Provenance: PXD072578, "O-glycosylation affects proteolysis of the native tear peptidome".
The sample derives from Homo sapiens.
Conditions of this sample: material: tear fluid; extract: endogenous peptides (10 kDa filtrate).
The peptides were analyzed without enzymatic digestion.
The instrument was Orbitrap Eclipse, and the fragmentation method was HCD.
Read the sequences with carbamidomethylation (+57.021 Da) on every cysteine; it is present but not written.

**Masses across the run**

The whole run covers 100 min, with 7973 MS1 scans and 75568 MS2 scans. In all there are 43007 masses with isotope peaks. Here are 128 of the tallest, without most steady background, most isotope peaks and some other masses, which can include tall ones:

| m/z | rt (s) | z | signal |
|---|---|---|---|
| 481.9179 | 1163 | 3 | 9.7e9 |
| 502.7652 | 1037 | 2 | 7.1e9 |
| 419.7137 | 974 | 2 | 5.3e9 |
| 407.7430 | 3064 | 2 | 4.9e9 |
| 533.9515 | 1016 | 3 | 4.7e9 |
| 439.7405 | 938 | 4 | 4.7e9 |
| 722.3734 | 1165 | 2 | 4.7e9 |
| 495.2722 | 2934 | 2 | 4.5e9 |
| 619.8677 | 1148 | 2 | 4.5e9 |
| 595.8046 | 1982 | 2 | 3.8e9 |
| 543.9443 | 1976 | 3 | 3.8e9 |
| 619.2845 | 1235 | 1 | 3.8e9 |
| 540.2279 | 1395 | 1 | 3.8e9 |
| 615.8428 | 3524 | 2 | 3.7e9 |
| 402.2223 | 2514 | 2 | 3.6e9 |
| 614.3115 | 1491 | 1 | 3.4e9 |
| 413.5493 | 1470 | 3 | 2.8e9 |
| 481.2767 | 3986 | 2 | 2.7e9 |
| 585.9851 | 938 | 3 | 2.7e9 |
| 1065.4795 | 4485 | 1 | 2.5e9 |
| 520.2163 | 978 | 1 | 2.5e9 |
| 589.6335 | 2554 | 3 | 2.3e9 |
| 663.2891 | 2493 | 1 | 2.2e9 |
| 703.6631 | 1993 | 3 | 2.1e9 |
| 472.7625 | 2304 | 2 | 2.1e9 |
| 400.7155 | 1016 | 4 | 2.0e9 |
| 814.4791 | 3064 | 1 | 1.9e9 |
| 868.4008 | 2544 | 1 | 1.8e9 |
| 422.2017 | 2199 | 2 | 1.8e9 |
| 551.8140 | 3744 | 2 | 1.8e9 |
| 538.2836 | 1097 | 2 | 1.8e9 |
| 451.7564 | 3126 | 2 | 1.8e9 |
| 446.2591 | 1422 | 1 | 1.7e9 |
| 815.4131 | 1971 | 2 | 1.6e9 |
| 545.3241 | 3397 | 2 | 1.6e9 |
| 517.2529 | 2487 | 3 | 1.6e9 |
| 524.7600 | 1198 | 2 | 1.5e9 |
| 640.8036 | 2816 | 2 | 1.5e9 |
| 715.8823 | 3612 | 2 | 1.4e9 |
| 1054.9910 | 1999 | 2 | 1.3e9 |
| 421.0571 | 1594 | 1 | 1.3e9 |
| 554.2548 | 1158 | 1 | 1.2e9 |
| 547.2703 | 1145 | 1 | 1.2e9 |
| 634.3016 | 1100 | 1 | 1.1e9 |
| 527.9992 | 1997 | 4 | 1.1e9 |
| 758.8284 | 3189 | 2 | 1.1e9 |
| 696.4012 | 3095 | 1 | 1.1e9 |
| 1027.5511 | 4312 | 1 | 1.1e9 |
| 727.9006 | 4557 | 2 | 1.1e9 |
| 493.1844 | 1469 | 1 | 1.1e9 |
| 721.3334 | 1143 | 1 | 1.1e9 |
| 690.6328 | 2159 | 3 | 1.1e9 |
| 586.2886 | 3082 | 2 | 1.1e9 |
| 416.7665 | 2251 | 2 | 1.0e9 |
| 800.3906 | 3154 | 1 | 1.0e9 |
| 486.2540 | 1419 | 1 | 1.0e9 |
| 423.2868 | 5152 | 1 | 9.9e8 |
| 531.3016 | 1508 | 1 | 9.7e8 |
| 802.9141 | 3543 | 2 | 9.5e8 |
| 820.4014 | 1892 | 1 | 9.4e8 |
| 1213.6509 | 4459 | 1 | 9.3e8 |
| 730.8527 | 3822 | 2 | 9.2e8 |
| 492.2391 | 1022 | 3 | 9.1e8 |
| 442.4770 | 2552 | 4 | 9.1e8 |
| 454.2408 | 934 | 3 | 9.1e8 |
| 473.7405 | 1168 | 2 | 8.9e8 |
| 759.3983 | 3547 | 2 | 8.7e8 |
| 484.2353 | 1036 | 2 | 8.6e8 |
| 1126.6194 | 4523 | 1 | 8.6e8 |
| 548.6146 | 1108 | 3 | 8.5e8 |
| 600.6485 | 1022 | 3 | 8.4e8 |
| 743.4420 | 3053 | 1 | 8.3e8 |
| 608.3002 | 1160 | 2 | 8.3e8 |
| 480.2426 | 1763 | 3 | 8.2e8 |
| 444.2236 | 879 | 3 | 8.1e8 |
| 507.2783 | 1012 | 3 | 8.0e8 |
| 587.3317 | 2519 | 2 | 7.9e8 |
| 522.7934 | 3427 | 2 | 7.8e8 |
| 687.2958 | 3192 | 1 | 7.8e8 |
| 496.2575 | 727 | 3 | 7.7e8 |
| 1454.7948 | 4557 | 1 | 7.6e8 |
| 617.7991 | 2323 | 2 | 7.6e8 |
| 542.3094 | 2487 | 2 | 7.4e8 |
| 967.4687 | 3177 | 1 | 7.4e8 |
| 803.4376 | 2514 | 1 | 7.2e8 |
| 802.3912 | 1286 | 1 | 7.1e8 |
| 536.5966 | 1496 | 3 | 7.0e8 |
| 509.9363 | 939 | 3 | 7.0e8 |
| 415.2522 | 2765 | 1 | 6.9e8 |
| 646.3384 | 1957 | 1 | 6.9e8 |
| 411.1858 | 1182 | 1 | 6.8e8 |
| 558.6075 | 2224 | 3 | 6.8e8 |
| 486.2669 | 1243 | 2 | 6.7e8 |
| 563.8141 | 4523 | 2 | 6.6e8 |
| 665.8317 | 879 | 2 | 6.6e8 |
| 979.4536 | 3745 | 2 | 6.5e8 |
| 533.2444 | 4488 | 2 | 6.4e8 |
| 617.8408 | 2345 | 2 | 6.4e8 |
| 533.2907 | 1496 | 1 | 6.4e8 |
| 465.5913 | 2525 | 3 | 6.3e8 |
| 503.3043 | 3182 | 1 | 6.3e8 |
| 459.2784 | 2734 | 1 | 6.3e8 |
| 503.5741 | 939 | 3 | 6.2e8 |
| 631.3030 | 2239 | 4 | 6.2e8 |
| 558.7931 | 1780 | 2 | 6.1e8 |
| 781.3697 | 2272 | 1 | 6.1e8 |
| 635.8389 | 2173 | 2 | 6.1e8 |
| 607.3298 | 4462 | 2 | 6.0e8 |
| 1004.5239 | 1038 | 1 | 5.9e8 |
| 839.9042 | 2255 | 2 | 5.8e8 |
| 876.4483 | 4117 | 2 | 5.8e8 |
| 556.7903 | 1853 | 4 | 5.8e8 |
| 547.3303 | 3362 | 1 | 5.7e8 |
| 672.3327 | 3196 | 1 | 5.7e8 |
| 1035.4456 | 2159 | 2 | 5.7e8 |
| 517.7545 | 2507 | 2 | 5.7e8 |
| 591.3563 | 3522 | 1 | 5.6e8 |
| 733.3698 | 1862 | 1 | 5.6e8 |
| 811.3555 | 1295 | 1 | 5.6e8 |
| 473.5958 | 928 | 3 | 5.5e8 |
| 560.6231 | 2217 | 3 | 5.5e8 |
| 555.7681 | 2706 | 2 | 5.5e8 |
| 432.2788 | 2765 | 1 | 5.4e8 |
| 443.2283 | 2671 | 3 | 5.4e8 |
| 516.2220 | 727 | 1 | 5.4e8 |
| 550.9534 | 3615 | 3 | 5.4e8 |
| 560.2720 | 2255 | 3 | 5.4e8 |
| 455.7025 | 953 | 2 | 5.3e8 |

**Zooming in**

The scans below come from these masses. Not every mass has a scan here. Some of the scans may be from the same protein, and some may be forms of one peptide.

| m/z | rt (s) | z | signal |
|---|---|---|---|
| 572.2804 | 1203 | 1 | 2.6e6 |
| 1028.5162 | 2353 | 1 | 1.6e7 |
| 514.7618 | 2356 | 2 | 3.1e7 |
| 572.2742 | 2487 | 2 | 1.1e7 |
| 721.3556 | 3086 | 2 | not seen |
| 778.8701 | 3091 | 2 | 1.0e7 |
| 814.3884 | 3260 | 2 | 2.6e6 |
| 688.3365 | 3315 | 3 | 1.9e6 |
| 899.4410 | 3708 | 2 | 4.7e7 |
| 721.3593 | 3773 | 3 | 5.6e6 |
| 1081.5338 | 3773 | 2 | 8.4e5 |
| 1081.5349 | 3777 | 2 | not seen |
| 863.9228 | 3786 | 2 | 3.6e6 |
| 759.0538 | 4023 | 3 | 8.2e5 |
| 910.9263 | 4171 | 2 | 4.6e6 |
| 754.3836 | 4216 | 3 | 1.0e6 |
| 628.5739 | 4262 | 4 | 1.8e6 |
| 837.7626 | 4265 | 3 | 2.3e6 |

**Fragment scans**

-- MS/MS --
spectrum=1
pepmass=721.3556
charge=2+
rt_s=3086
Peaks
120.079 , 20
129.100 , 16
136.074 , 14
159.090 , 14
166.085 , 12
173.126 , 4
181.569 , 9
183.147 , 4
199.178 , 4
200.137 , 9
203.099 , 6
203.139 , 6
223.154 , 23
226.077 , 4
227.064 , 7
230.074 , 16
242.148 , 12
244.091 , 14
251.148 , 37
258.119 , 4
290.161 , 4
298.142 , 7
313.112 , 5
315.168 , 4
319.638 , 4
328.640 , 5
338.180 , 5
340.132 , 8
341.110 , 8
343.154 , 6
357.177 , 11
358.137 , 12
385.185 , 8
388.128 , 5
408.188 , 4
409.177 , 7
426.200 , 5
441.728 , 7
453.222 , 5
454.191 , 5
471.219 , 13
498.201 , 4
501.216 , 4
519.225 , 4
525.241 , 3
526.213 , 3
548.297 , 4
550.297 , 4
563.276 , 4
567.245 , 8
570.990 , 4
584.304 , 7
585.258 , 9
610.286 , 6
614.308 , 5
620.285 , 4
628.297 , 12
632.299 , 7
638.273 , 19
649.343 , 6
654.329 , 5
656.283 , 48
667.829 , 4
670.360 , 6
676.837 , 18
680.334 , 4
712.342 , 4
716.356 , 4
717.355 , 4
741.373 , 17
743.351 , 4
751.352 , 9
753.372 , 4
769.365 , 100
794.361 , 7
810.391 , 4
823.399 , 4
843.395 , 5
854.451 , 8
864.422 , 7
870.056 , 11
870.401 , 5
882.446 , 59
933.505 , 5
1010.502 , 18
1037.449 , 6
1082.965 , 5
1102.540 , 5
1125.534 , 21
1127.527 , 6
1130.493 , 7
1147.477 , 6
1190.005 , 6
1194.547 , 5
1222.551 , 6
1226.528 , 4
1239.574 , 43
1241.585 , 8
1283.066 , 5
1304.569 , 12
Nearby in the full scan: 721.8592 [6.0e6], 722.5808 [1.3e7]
Ranking: {"HLSCSALLQDNIA": "secure, 99%"}
Identified fragments: 203.139 = y2, 223.154 = a2, 230.074 = internal-DN, 242.148 = internal-LQ, 244.091 = internal-QD, 251.148 = b2, 319.638 = b6-18(2+), 328.640 = b6(2+), 338.180 = b3, 357.177 = internal-LQD, 358.137 = internal-QDN, 385.185 = b7(2+), 441.728 = b8(2+), 471.219 = internal-LQDN, 563.276 = b10(2+), 567.245 = b5-18, 620.285 = b11(2+), 638.273 = b6-18, 656.283 = b6, 667.829 = b12-18(2+), 676.837 = b12(2+), 712.342 = prec-18(2+), 741.373 = a7, 751.352 = b7-18, 769.365 = b7, 854.451 = a8, 882.446 = b8, 1010.502 = b9, 1125.534 = b10, 1222.551 = b11-17, 1239.574 = b11

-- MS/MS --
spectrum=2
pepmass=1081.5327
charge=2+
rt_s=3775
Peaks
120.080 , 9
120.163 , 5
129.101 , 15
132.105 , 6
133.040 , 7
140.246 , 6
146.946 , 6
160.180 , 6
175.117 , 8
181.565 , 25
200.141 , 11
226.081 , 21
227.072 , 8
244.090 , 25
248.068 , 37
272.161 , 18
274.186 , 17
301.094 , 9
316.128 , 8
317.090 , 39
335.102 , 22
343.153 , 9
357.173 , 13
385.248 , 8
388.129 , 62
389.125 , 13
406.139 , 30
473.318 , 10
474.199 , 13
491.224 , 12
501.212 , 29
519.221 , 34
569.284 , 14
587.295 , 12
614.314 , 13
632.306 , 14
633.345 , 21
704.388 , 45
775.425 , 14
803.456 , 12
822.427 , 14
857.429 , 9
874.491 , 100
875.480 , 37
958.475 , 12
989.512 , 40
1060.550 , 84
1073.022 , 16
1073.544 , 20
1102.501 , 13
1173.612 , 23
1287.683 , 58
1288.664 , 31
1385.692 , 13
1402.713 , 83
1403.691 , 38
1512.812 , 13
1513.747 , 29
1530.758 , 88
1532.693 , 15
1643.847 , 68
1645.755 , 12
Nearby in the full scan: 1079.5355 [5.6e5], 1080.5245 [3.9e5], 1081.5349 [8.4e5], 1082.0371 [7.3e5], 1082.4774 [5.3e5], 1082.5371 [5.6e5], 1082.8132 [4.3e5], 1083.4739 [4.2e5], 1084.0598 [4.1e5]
Ranking: {"SCSALLQDNIADAVACAKRV": "secure, 99%"}
Identified fragments: 200.141 = internal-AK, 244.090 = internal-QD, 248.068 = b2, 272.161 = internal-SAL, 274.186 = y2, 317.090 = b3-18, 335.102 = b3, 357.173 = internal-LQD, 385.248 = y3-17, 388.129 = b4-18, 406.139 = b4, 473.318 = y4, 491.224 = a5, 501.212 = b5-18, 519.221 = b5, 632.306 = b6, 633.345 = y5, 704.388 = y6, 803.456 = y7, 822.427 = y15(2+), 874.491 = y8, 989.512 = y9, 1060.550 = y10, 1073.022 = prec-17(2+), 1102.501 = b10, 1287.683 = y12, 1385.692 = y13-17, 1402.713 = y13, 1513.747 = y14-17, 1530.758 = y14, 1643.847 = y15

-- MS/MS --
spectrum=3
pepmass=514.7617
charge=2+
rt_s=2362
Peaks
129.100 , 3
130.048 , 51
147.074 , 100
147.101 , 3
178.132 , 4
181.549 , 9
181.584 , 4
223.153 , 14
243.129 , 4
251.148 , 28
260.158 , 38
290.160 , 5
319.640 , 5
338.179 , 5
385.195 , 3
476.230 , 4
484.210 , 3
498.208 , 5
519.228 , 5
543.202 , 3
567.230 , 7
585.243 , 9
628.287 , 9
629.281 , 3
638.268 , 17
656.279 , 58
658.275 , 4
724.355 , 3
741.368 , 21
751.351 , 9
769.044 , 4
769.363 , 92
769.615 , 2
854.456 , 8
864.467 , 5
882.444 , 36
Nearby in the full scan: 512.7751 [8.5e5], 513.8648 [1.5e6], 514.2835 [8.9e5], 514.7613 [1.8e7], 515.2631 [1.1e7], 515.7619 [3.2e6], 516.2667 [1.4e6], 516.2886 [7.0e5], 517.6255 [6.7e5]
Compared with scan 1, this peptide measures about 413.19 Da lighter. Shared peaks include that scan's b2, b3, b6, b7 and b8.
Ranking: {"HLSCSALLQ": "secure, 99%"}
Identified fragments: 130.048 = y1-17, 147.074 = y1, 223.153 = a2, 243.129 = y2-17, 251.148 = b2, 260.158 = y2, 319.640 = b6-18(2+), 338.179 = b3, 498.208 = b4, 567.230 = b5-18, 585.243 = b5, 628.287 = a6, 638.268 = b6-18, 656.279 = b6, 741.368 = a7, 751.351 = b7-18, 769.363 = b7, 882.444 = b8

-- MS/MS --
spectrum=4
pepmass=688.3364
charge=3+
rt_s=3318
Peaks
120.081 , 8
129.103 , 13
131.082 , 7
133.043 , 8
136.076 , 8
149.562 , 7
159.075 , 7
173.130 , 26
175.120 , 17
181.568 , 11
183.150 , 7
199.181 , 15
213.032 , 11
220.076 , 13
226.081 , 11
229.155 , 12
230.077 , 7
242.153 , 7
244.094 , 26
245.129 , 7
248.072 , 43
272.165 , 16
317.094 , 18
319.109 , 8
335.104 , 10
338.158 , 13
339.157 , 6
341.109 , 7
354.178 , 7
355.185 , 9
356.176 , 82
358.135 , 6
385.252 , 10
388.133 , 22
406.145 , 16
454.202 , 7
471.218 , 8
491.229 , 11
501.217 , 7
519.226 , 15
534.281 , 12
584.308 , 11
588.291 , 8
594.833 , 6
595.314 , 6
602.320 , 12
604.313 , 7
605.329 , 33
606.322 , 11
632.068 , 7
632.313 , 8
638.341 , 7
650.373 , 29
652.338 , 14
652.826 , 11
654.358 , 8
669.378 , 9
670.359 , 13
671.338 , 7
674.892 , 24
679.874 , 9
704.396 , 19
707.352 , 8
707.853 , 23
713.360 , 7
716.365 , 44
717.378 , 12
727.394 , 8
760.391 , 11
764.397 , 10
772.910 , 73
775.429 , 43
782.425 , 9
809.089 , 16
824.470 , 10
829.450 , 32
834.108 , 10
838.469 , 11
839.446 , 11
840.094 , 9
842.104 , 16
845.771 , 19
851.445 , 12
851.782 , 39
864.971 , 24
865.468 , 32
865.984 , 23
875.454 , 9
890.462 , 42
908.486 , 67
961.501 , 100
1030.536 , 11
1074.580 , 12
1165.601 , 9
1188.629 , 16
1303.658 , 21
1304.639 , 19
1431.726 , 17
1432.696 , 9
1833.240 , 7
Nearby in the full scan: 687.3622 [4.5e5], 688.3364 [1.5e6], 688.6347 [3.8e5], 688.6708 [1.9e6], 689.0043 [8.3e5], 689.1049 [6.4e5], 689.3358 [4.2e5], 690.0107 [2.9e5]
Relative to scan 2, the neutral mass is about 99.06 Da lighter. Recurring here: scan 2's b2, b3, b4, b5 and b6. Shifted by that mass: that scan's y2 to 175.120 (y1 here), y5 to 534.281 (y4 here), y6 to 605.329 (y5 here), y7 to 704.396 (y6 here), y8 to 775.429 (y7 here).
Ranking: {"SCSALLQDNIADAVACAKR": "secure, 99%"}
Identified fragments: 133.043 = imm. C(cam), 175.120 = y1, 220.076 = a2, 242.153 = internal-LQ, 244.094 = internal-QD, 248.072 = b2, 272.165 = internal-SAL, 317.094 = b3-18, 319.109 = internal-CSA, 335.104 = b3, 385.252 = internal-SALL, 388.133 = b4-18, 406.145 = b4, 501.217 = b5-18, 519.226 = b5, 534.281 = y4, 588.291 = y5-17, 605.329 = y5, 632.313 = b6, 652.338 = y12(2+), 704.396 = y6, 707.352 = y13-18(2+), 707.853 = y13-17(2+), 716.365 = y13(2+), 764.397 = y14-17(2+), 772.910 = y14(2+), 775.429 = y7, 829.450 = y15(2+), 864.971 = y16(2+), 865.468 = y16(2+) iso1, 890.462 = y8, 908.486 = y17(2+), 961.501 = y9, 1074.580 = y10, 1188.629 = y11, 1303.658 = y12, 1431.726 = y13

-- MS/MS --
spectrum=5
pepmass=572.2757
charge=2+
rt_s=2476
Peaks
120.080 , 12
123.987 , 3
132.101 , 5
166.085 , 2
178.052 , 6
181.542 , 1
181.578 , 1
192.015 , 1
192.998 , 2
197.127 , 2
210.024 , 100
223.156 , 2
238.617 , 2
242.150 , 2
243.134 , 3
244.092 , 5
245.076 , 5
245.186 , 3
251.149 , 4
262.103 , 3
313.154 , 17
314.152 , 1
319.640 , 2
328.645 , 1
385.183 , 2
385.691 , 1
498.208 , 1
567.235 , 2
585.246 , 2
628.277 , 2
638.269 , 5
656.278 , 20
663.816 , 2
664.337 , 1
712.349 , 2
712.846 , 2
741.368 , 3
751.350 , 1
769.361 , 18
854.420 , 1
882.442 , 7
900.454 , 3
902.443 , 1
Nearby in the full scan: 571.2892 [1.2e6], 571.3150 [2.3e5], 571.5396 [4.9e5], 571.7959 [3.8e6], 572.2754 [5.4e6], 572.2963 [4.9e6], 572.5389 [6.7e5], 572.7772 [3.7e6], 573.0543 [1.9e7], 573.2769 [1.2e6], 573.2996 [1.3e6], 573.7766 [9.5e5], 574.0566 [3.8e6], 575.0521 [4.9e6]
Relative to scan 3, the neutral mass is about 115.03 Da heavier. The peaks in common include scan 3's b2, b4, b5, b6, b7 and b8. Moved by the same mass: scan 3's y1 to 262.103 (y2 here).
Ranking: {"HLSCSALLQD": "secure, 99%"}
Identified fragments: 223.156 = a2, 244.092 = y2-18, 245.076 = y2-17, 251.149 = b2, 262.103 = y2, 319.640 = b6-18(2+), 328.645 = b6(2+), 385.183 = b7(2+), 498.208 = b4, 567.235 = b5-18, 585.246 = b5, 638.269 = b6-18, 656.278 = b6, 741.368 = a7, 751.350 = b7-18, 769.361 = b7, 882.442 = b8

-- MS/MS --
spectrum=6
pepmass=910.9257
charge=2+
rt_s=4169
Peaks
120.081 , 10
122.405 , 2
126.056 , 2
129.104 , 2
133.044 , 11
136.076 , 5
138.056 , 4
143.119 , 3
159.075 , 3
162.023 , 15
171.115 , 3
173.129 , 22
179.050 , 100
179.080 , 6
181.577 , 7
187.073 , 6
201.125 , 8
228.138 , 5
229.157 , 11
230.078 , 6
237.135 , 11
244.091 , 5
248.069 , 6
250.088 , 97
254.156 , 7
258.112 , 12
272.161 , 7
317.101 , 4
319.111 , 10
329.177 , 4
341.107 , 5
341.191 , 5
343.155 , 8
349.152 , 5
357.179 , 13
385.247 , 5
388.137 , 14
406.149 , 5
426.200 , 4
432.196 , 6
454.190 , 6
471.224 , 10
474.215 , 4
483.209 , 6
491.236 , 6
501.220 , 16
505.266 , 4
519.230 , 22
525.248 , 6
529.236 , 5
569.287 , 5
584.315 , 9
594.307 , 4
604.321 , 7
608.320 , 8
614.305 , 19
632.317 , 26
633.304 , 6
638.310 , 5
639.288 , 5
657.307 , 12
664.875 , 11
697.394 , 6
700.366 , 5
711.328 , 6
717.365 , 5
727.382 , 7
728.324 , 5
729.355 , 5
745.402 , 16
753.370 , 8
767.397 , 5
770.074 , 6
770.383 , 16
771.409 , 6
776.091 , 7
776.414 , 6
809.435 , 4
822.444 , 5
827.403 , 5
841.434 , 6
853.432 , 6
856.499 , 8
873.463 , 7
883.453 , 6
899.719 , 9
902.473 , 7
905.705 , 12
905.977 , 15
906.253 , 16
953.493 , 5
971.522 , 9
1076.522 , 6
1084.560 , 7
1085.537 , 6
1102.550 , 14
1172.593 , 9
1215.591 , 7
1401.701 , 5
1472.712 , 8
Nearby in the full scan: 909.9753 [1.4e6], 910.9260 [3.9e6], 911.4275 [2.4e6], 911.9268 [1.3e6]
Ranking: {"LSCSALLQDNIADAVAC": "secure, 98%"}
Identified fragments: 133.044 = imm. C(cam), 173.129 = a2, 179.050 = y1, 201.125 = b2, 250.088 = y2, 258.112 = internal-ADA, 272.161 = internal-SAL, 319.111 = internal-CSA, 349.152 = y3, 357.179 = internal-LQD, 385.247 = internal-SALL, 432.196 = internal-CSAL, 471.224 = internal-LQDN, 491.236 = a5, 501.220 = b5-18, 519.230 = b5, 604.321 = a6, 614.305 = b6-18, 632.317 = b6, 727.382 = b7-18, 745.402 = b7, 873.463 = b8, 1215.591 = b11, 1401.701 = b13, 1472.712 = b14

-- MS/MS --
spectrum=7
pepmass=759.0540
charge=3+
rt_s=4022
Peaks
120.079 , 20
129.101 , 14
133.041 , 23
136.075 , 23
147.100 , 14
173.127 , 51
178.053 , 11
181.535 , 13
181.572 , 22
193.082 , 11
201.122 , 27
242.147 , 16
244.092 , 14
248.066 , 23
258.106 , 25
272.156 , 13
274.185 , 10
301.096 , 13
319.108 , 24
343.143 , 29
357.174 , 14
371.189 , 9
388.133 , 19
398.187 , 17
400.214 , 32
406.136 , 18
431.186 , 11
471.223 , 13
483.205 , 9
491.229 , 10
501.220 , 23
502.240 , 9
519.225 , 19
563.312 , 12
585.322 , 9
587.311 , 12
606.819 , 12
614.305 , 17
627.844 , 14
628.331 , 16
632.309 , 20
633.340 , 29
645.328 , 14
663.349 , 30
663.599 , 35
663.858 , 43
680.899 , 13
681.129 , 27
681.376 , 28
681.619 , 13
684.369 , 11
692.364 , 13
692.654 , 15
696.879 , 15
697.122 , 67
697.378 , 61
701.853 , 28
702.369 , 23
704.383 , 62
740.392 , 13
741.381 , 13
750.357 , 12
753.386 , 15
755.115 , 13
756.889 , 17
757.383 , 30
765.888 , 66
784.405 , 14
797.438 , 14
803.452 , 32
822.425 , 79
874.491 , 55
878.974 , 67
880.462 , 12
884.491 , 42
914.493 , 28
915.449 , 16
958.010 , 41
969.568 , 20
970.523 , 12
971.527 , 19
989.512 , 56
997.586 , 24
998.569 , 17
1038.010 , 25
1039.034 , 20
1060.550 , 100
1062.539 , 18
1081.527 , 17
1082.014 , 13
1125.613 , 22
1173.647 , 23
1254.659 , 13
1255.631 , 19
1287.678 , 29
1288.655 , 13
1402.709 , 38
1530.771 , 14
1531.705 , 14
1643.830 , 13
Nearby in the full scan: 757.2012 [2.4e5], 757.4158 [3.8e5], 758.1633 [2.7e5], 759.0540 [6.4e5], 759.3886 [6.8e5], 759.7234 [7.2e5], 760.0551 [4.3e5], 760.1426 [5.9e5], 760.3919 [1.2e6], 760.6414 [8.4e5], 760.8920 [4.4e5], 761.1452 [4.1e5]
Compared with scan 2, this peptide measures about 113.09 Da heavier. The peaks in common include that scan's y8, y9, y10, y12, y13, y14, y15 and y15(2+). Moved by the same mass: that scan's b4 to 519.225 (b5 here), b5 to 632.309 (b6 here).
Ranking: {"LSCSALLQDNIADAVACAKRV": "secure, 99%"}
Identified fragments: 133.041 = imm. C(cam), 173.127 = a2, 201.122 = b2, 242.147 = internal-LQ, 244.092 = internal-QD, 258.106 = internal-ADA, 274.185 = y2, 301.096 = internal-CSA-18, 319.108 = internal-CSA, 343.143 = b3-18, 357.174 = internal-LQD, 371.189 = internal-IADA, 406.136 = internal-SCSA, 491.229 = a5, 501.220 = b5-18, 519.225 = b5, 614.305 = b6-18, 632.309 = b6, 633.340 = y5, 701.853 = y13(2+), 704.383 = y6, 753.386 = prec-17(3+), 756.889 = y14-18(2+), 757.383 = y14-17(2+), 765.888 = y14(2+), 803.452 = y7, 822.425 = y15(2+), 874.491 = y8, 878.974 = y16(2+), 914.493 = y17(2+), 958.010 = y18(2+), 971.527 = y9-18, 989.512 = y9, 1038.010 = y19(2+), 1060.550 = y10, 1081.527 = y20(2+), 1173.647 = y11, 1287.678 = y12, 1402.709 = y13, 1530.771 = y14, 1643.830 = y15

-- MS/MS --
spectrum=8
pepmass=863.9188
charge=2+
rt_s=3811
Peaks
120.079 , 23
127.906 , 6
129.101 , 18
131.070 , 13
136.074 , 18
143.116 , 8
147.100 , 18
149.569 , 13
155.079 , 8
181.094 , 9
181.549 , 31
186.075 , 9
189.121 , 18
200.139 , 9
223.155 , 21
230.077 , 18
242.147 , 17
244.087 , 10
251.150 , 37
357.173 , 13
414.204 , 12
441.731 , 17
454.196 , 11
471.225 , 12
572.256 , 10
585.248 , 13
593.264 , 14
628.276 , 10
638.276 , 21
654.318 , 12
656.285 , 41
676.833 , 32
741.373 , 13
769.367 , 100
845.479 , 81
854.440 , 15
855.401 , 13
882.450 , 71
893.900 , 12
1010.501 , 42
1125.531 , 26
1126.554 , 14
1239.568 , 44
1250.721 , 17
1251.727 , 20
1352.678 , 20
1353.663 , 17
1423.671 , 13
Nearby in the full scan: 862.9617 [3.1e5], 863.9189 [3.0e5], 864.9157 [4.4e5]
Against scan 1, this peptide measures about 285.13 Da heavier. Shared peaks include scan 1's b6, b7, b8, b8(2+), b9, b10, b11 and b12(2+).
Ranking: {"HLSCSALLQDNIADAV": "secure, 99%"}
Identified fragments: 189.121 = y2, 223.155 = a2, 230.077 = internal-DN, 242.147 = internal-LQ, 251.150 = b2, 357.173 = y4-18, 441.731 = b8(2+), 585.248 = b5, 638.276 = b6-18, 656.285 = b6, 676.833 = b12(2+), 741.373 = a7, 769.367 = b7, 855.401 = prec-17(2+), 882.450 = b8, 1010.501 = b9, 1125.531 = b10, 1239.568 = b11, 1352.678 = b12

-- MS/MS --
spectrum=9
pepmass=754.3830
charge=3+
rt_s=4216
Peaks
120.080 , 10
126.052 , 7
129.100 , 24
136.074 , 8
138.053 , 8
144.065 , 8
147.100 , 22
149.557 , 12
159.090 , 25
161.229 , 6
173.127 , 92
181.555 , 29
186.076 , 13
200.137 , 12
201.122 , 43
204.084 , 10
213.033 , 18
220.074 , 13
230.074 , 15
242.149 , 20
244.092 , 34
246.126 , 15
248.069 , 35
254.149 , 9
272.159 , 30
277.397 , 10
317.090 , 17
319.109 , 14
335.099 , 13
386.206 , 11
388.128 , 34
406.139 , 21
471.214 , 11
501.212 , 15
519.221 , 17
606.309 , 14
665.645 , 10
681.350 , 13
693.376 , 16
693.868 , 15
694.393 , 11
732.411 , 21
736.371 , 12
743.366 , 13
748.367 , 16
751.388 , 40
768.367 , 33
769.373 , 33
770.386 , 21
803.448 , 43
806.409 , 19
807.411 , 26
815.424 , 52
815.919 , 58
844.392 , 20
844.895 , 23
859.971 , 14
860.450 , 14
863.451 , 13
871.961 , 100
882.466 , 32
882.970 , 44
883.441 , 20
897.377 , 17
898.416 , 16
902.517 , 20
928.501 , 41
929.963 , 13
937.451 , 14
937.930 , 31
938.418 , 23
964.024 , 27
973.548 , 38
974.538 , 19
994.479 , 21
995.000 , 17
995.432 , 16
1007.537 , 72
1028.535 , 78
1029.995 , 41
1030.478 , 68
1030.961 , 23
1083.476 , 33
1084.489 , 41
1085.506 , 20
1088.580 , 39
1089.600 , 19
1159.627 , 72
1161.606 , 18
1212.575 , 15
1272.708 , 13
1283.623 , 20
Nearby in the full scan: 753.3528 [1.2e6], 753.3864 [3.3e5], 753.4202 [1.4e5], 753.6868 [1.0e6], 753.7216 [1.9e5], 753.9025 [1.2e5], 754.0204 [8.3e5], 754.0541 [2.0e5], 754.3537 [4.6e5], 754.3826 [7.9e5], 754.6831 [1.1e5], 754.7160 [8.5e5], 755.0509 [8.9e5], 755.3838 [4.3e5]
Relative to scan 2, this peptide measures about 99.08 Da heavier. Recurring here: scan 2's b2, b3, b4 and b5. Shifted by that mass: that scan's y5 to 732.411 (y6 here), y6 to 803.448 (y7 here), y7 to 902.517 (y8 here), y8 to 973.548 (y9 here), y9 to 1088.580 (y10 here).
Ranking: {"SCSALLQDNIADAVACAKRVV": "secure, 99%"}
Identified fragments: 220.074 = a2, 242.149 = internal-AVA, 248.069 = b2, 254.149 = internal-SAL-18, 272.159 = internal-SAL, 317.090 = b3-18, 335.099 = b3, 388.128 = b4-18, 406.139 = b4, 471.214 = internal-LQDN, 501.212 = b5-18, 519.221 = b5, 693.868 = y13(2+), 732.411 = y6, 748.367 = prec-18(3+), 751.388 = y14(2+), 803.448 = y7, 806.409 = y15-18(2+), 815.424 = y15(2+), 815.919 = y15(2+) iso1, 863.451 = y16-17(2+), 871.961 = y16(2+), 902.517 = y8, 928.501 = y17(2+), 964.024 = y18(2+), 973.548 = y9, 1007.537 = y19(2+), 1084.489 = b10-18, 1085.506 = b10-17, 1088.580 = y10, 1159.627 = y11, 1272.708 = y12

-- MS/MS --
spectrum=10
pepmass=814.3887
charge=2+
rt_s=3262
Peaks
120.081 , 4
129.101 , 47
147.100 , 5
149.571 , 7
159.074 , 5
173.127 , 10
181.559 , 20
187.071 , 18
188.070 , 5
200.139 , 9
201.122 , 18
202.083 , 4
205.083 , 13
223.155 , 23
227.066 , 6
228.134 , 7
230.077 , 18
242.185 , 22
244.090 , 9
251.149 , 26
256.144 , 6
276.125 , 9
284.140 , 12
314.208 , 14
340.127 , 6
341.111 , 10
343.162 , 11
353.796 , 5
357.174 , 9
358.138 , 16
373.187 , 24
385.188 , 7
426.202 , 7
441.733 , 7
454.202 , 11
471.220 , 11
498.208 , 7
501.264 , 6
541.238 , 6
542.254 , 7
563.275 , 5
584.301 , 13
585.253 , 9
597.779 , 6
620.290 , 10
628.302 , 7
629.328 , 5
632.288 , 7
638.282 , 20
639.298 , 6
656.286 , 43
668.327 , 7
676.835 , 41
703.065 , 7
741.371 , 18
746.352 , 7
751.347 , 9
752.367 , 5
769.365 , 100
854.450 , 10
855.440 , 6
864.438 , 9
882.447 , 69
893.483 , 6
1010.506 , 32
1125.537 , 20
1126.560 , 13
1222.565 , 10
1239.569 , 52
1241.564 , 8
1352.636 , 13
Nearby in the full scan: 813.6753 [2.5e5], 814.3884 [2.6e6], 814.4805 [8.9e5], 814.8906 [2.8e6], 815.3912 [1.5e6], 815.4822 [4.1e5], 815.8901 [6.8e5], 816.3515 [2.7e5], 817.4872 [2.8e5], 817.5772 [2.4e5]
Relative to scan 8, this peptide measures about 99.06 Da lighter. Recurring here: scan 8's b6, b7, b8, b8(2+), b9, b10, b11 and b12(2+).
Ranking: {"HLSCSALLQDNIADA": "secure, 99%"}
Identified fragments: 159.074 = internal-SA, 173.127 = internal-LS-28, 187.071 = y2-18, 200.139 = internal-NI-28, 201.122 = internal-LS, 202.083 = internal-DN-28, 205.083 = y2, 223.155 = a2, 228.134 = internal-NI, 230.077 = internal-DN, 251.149 = b2, 343.162 = internal-DNI, 357.174 = internal-LQD, 358.138 = internal-QDN, 385.188 = b7(2+), 441.733 = b8(2+), 471.220 = internal-LQDN, 498.208 = b4, 563.275 = b10(2+), 585.253 = b5, 620.290 = b11(2+), 638.282 = b6-18, 656.286 = b6, 668.327 = b12-17(2+), 676.835 = b12(2+), 741.371 = a7, 751.347 = b7-18, 769.365 = b7, 854.450 = a8, 864.438 = b8-18, 882.447 = b8, 1010.506 = b9, 1125.537 = b10, 1222.565 = b11-17, 1239.569 = b11

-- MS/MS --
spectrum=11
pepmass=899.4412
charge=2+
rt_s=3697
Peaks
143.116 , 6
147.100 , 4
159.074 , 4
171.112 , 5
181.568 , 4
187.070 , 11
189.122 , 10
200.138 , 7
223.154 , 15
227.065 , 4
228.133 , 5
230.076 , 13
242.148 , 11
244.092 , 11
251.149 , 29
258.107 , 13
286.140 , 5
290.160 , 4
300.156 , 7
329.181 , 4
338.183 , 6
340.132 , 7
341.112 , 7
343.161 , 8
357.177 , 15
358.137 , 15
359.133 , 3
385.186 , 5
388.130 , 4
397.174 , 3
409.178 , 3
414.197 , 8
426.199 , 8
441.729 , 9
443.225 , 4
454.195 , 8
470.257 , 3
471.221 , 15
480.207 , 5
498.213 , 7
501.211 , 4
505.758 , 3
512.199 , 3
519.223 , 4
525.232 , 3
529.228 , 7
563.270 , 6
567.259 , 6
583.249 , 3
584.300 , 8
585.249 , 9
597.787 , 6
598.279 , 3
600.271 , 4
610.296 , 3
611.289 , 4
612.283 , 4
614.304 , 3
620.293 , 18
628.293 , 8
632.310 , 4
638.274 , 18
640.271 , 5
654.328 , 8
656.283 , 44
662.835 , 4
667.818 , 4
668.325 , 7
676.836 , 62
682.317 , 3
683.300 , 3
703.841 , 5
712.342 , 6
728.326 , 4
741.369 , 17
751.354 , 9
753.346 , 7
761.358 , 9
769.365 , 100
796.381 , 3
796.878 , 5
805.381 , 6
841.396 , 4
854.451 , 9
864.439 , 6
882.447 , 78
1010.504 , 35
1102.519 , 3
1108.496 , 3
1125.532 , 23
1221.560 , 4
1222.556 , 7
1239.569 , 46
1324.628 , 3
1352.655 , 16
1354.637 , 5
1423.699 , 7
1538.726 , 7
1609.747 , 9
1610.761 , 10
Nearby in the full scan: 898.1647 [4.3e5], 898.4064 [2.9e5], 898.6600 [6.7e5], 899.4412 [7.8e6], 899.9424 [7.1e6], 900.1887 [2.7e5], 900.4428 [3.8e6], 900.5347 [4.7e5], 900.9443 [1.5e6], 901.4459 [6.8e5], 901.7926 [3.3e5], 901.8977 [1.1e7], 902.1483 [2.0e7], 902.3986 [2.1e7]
Compared with scan 8, the neutral mass is about 71.04 Da heavier. The peaks in common include that scan's b7, b8, b8(2+), b9, b10, b11, b12 and b12(2+).
Ranking: {"HLSCSALLQDNIADAVA": "secure, 99%"}
Identified fragments: 159.074 = internal-SA, 171.112 = y2-18, 187.070 = internal-AD, 189.122 = y2, 200.138 = internal-NI-28, 223.154 = a2, 228.133 = internal-NI, 230.076 = internal-DN, 242.148 = y3-18, 244.092 = internal-QD, 251.149 = b2, 258.107 = internal-ADA, 286.140 = internal-DAV, 300.156 = internal-IAD, 338.183 = b3, 343.161 = internal-DNI, 357.177 = y4-18, 358.137 = internal-QDN, 414.197 = internal-DNIA, 441.729 = b8(2+), 470.257 = internal-LLQD, 471.221 = internal-LQDN, 480.207 = b4-18, 498.213 = b4, 505.758 = b9(2+), 563.270 = b10(2+), 585.249 = b5, 611.289 = b11-18(2+), 620.293 = b11(2+), 638.274 = b6-18, 656.283 = b6, 667.818 = b12-18(2+), 668.325 = b12-17(2+), 676.836 = b12(2+), 703.841 = b13-17(2+), 712.342 = b13(2+), 741.369 = a7, 751.354 = b7-18, 761.358 = b14-17(2+), 769.365 = b7, 796.381 = b15-18(2+), 796.878 = b15-17(2+), 805.381 = b15(2+), 854.451 = a8, 864.439 = b8-18, 882.447 = b8, 1010.504 = b9, 1108.496 = b10-17, 1125.532 = b10, 1221.560 = b11-18, 1222.556 = b11-17, 1239.569 = b11, 1352.655 = b12, 1423.699 = b13, 1538.726 = b14, 1609.747 = b15, 1610.761 = b15 iso1

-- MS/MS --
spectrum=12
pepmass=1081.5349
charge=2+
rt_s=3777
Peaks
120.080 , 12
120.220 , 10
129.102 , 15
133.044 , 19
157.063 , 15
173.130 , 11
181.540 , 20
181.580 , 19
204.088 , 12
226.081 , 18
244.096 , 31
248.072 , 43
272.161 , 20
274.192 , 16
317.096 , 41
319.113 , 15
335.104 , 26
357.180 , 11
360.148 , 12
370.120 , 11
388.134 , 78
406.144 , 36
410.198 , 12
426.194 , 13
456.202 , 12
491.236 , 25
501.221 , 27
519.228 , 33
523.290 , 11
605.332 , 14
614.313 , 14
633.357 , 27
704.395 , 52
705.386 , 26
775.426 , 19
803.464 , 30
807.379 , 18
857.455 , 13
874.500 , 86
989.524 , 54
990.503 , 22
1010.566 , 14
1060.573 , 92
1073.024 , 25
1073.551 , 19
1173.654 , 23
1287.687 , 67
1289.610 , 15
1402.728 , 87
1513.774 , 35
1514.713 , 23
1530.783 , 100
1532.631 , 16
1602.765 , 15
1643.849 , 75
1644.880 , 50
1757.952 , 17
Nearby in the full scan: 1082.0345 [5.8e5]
Same precursor as scan 2 and at about the same time. The peaks in common include scan 2's y6, y7, y8, y9, y10, y12, y13 and y14.
Ranking: {"SCSALLQDNIADAVACAKRV": "secure, 99%"}
Identified fragments: 133.044 = imm. C(cam), 244.096 = internal-QD, 248.072 = b2, 272.161 = internal-SAL, 274.192 = y2, 317.096 = b3-18, 319.113 = internal-CSA, 335.104 = b3, 357.180 = internal-LQD, 388.134 = b4-18, 406.144 = b4, 491.236 = a5, 501.221 = b5-18, 519.228 = b5, 633.357 = y5, 704.395 = y6, 803.464 = y7, 874.500 = y8, 989.524 = y9, 1060.573 = y10, 1173.654 = y11, 1287.687 = y12, 1402.728 = y13, 1513.774 = y14-17, 1530.783 = y14

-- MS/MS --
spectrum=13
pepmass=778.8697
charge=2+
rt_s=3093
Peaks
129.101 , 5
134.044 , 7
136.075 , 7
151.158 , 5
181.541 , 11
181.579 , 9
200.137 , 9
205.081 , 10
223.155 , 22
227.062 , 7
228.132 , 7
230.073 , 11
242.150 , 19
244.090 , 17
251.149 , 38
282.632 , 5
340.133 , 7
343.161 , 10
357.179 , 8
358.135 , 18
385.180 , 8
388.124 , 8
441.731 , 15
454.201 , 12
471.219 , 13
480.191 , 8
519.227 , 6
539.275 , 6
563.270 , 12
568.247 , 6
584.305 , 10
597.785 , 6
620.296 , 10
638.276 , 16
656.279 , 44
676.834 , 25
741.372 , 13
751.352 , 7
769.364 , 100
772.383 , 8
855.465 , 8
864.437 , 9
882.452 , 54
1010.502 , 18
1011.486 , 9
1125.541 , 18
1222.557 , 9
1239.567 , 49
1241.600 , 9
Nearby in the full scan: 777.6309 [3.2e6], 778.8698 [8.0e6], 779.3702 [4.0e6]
Relative to scan 10, this peptide measures about 71.04 Da lighter. The peaks in common include scan 10's b8, b8(2+), b9, b10, b10(2+), b11, b11(2+) and b12(2+). Moved by the same mass: scan 10's y2 to 134.044 (y1 here).
Ranking: {"HLSCSALLQDNIAD": "secure, 99%"}
Identified fragments: 134.044 = y1, 200.137 = internal-NI-28, 205.081 = y2, 223.155 = a2, 228.132 = internal-NI, 242.150 = internal-LQ, 244.090 = internal-QD, 251.149 = b2, 343.161 = internal-DNI, 358.135 = internal-QDN, 385.180 = b7(2+), 441.731 = b8(2+), 471.219 = internal-LQDN, 563.270 = b10(2+), 620.296 = b11(2+), 638.276 = b6-18, 656.279 = b6, 676.834 = b12(2+), 741.372 = a7, 751.352 = b7-18, 769.364 = b7, 864.437 = b8-18, 882.452 = b8, 1010.502 = b9, 1125.541 = b10, 1222.557 = b11-17, 1239.567 = b11

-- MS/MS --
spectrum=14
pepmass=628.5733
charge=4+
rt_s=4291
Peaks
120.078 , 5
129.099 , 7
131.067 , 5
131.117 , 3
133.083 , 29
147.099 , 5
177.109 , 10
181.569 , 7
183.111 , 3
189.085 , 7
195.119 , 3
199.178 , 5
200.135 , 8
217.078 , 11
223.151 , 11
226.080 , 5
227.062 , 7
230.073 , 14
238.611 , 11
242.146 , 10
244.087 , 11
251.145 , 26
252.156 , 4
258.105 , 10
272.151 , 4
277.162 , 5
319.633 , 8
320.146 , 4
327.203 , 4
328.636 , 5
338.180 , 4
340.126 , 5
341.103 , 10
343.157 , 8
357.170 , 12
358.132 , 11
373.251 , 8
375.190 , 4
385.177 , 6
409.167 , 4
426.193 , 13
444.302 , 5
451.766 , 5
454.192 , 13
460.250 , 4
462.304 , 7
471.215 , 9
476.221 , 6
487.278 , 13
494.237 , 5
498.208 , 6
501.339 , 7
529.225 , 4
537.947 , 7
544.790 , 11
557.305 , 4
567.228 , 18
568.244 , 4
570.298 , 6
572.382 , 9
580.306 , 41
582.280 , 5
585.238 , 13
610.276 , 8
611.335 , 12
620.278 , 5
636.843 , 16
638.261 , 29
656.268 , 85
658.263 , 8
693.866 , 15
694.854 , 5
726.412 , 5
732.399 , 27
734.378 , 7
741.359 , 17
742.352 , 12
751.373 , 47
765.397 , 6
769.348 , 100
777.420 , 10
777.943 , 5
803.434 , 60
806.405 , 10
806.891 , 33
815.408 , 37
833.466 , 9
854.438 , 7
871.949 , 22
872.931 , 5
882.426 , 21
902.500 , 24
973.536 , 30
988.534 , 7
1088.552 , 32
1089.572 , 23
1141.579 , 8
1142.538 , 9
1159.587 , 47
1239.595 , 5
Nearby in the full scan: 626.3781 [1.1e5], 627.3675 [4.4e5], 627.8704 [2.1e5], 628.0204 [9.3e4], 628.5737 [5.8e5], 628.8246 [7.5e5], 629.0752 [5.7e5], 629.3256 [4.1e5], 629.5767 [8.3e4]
Compared with scan 9, this peptide measures about 250.14 Da heavier. Recurring here: scan 9's y6, y7, y8, y9, y13(2+), y14(2+), y15(2+) and y16(2+). Moved by the same mass: that scan's b2 to 498.208 (b4 here), b3 to 585.238 (b5 here), b4 to 656.268 (b6 here), b5 to 769.348 (b7 here).
Ranking: {"HLSCSALLQDNIADAVACAKRVV": "secure, 99%"}
Identified fragments: 223.151 = a2, 251.145 = b2, 319.633 = b6-18(2+), 328.636 = b6(2+), 338.180 = b3, 373.251 = y3, 385.177 = b7(2+), 451.766 = y8(2+), 487.278 = y9(2+), 498.208 = b4, 501.339 = y4, 544.790 = y10(2+), 567.228 = b5-18, 572.382 = y5, 580.306 = y11(2+), 585.238 = b5, 620.278 = b11(2+), 636.843 = y12(2+), 638.261 = b6-18, 656.268 = b6, 693.866 = y13(2+), 732.399 = y6, 741.359 = a7, 751.373 = y14(2+), 769.348 = b7, 803.434 = y7, 806.405 = y15-18(2+), 806.891 = y15-17(2+), 815.408 = y15(2+), 871.949 = y16(2+), 882.426 = b8, 902.500 = y8, 973.536 = y9, 1141.579 = y11-18, 1239.595 = b11

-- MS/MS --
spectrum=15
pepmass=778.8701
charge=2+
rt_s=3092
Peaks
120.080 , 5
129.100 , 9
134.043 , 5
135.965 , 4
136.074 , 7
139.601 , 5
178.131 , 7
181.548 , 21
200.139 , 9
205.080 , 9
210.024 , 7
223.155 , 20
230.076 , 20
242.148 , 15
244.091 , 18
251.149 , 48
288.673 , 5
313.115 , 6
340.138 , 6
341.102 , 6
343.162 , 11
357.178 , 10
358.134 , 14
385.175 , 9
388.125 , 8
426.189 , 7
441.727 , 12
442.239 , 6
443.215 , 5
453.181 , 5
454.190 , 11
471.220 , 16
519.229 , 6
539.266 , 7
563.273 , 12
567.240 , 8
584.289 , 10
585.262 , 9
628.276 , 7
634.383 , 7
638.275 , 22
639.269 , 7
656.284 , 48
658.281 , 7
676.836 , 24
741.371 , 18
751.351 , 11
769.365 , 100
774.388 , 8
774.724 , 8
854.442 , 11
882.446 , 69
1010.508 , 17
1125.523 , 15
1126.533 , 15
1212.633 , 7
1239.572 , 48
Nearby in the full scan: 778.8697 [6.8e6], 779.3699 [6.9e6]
Same precursor as scan 13 and at about the same time. Recurring here: that scan's b8(2+), b9, b10, b10(2+), b11, b12(2+), y1 and y2.
Ranking: {"HLSCSALLQDNIAD": "secure, 99%"}
Identified fragments: 134.043 = y1, 205.080 = y2, 223.155 = a2, 230.076 = internal-DN, 242.148 = internal-LQ, 244.091 = internal-QD, 251.149 = b2, 343.162 = internal-DNI, 357.178 = internal-LQD, 358.134 = internal-QDN, 441.727 = b8(2+), 471.220 = internal-LQDN, 563.273 = b10(2+), 567.240 = b5-18, 638.275 = b6-18, 656.284 = b6, 676.836 = b12(2+), 741.371 = a7, 751.351 = b7-18, 769.365 = b7, 882.446 = b8, 1010.508 = b9, 1125.523 = b10, 1126.533 = b10 iso1, 1239.572 = b11

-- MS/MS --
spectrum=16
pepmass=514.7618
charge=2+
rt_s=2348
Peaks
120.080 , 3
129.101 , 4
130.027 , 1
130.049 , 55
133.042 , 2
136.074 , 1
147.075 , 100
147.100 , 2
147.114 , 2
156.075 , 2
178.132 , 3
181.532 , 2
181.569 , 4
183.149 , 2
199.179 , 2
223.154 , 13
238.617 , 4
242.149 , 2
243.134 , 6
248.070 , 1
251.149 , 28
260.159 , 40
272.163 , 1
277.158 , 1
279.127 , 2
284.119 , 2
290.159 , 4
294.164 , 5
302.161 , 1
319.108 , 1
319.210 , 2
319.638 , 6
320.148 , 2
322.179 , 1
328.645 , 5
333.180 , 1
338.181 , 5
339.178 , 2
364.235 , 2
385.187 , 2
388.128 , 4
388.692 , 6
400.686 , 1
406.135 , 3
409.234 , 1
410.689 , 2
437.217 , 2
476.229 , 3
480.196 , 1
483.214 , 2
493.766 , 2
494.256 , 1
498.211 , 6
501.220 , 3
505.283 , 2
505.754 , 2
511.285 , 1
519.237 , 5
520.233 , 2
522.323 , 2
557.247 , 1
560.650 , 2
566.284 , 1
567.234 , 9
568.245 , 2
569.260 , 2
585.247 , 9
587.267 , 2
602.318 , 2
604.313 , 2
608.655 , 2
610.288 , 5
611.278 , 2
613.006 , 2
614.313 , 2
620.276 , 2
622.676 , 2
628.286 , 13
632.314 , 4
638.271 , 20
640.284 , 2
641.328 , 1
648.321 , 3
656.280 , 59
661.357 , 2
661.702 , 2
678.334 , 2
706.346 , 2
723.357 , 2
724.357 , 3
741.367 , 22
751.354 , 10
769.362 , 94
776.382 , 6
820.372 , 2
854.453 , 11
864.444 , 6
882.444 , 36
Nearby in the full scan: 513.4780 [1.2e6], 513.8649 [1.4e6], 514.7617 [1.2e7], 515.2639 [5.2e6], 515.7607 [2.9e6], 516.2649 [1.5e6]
Same precursor as scan 3 and at about the same time. Recurring here: scan 3's b3, b4, b5, b6, b7, b8, y1 and y2.
Ranking: {"HLSCSALLQ": "secure, 99%"}
Identified fragments: 130.049 = y1-17, 133.042 = imm. C(cam), 147.075 = y1, 223.154 = a2, 242.149 = y2-18, 243.134 = y2-17, 248.070 = internal-SC, 251.149 = b2, 260.159 = y2, 284.119 = b5-18(2+), 319.108 = internal-CSA, 319.638 = b6-18(2+), 328.645 = b6(2+), 338.181 = b3, 385.187 = b7(2+), 406.135 = internal-SCSA, 480.196 = b4-18, 498.211 = b4, 505.754 = prec-18(2+), 557.247 = a5, 567.234 = b5-18, 585.247 = b5, 628.286 = a6, 638.271 = b6-18, 656.280 = b6, 741.367 = a7, 751.354 = b7-18, 769.362 = b7, 854.453 = a8, 864.444 = b8-18, 882.444 = b8

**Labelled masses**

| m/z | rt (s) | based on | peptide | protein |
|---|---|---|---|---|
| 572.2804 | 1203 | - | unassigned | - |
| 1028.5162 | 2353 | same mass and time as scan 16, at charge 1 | HLSCSALLQ | LYZ |
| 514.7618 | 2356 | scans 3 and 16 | HLSCSALLQ | LYZ |
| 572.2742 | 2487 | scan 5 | HLSCSALLQD | LYZ |
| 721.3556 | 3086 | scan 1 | HLSCSALLQDNIA | LYZ |
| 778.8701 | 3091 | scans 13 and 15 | HLSCSALLQDNIAD | LYZ |
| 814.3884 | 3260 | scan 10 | HLSCSALLQDNIADA | LYZ |
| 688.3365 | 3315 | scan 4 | SCSALLQDNIADAVACAKR | LYZ |
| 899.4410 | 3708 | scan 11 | HLSCSALLQDNIADAVA | LYZ |
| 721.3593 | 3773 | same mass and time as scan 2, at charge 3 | SCSALLQDNIADAVACAKRV | LYZ |
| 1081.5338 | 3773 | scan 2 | SCSALLQDNIADAVACAKRV | LYZ |
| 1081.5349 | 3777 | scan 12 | SCSALLQDNIADAVACAKRV | LYZ |
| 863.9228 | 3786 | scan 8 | HLSCSALLQDNIADAV | LYZ |
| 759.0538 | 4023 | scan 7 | LSCSALLQDNIADAVACAKRV | LYZ |
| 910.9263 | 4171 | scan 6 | LSCSALLQDNIADAVAC | LYZ |
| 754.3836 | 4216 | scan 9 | SCSALLQDNIADAVACAKRVV | LYZ |
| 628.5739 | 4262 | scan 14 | HLSCSALLQDNIADAVACAKRVV | LYZ |
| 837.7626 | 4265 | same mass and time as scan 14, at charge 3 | HLSCSALLQDNIADAVACAKRVV | LYZ |

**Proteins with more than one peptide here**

- Scans 1, 2, 3, 4, 5, 6, 7, 8, 9, 10, 11, 12, 13, 14, 15 and 16: 13 peptides of Lysozyme C (LYZ, P61626). These scans cover residues 96-118 of its 148 residues.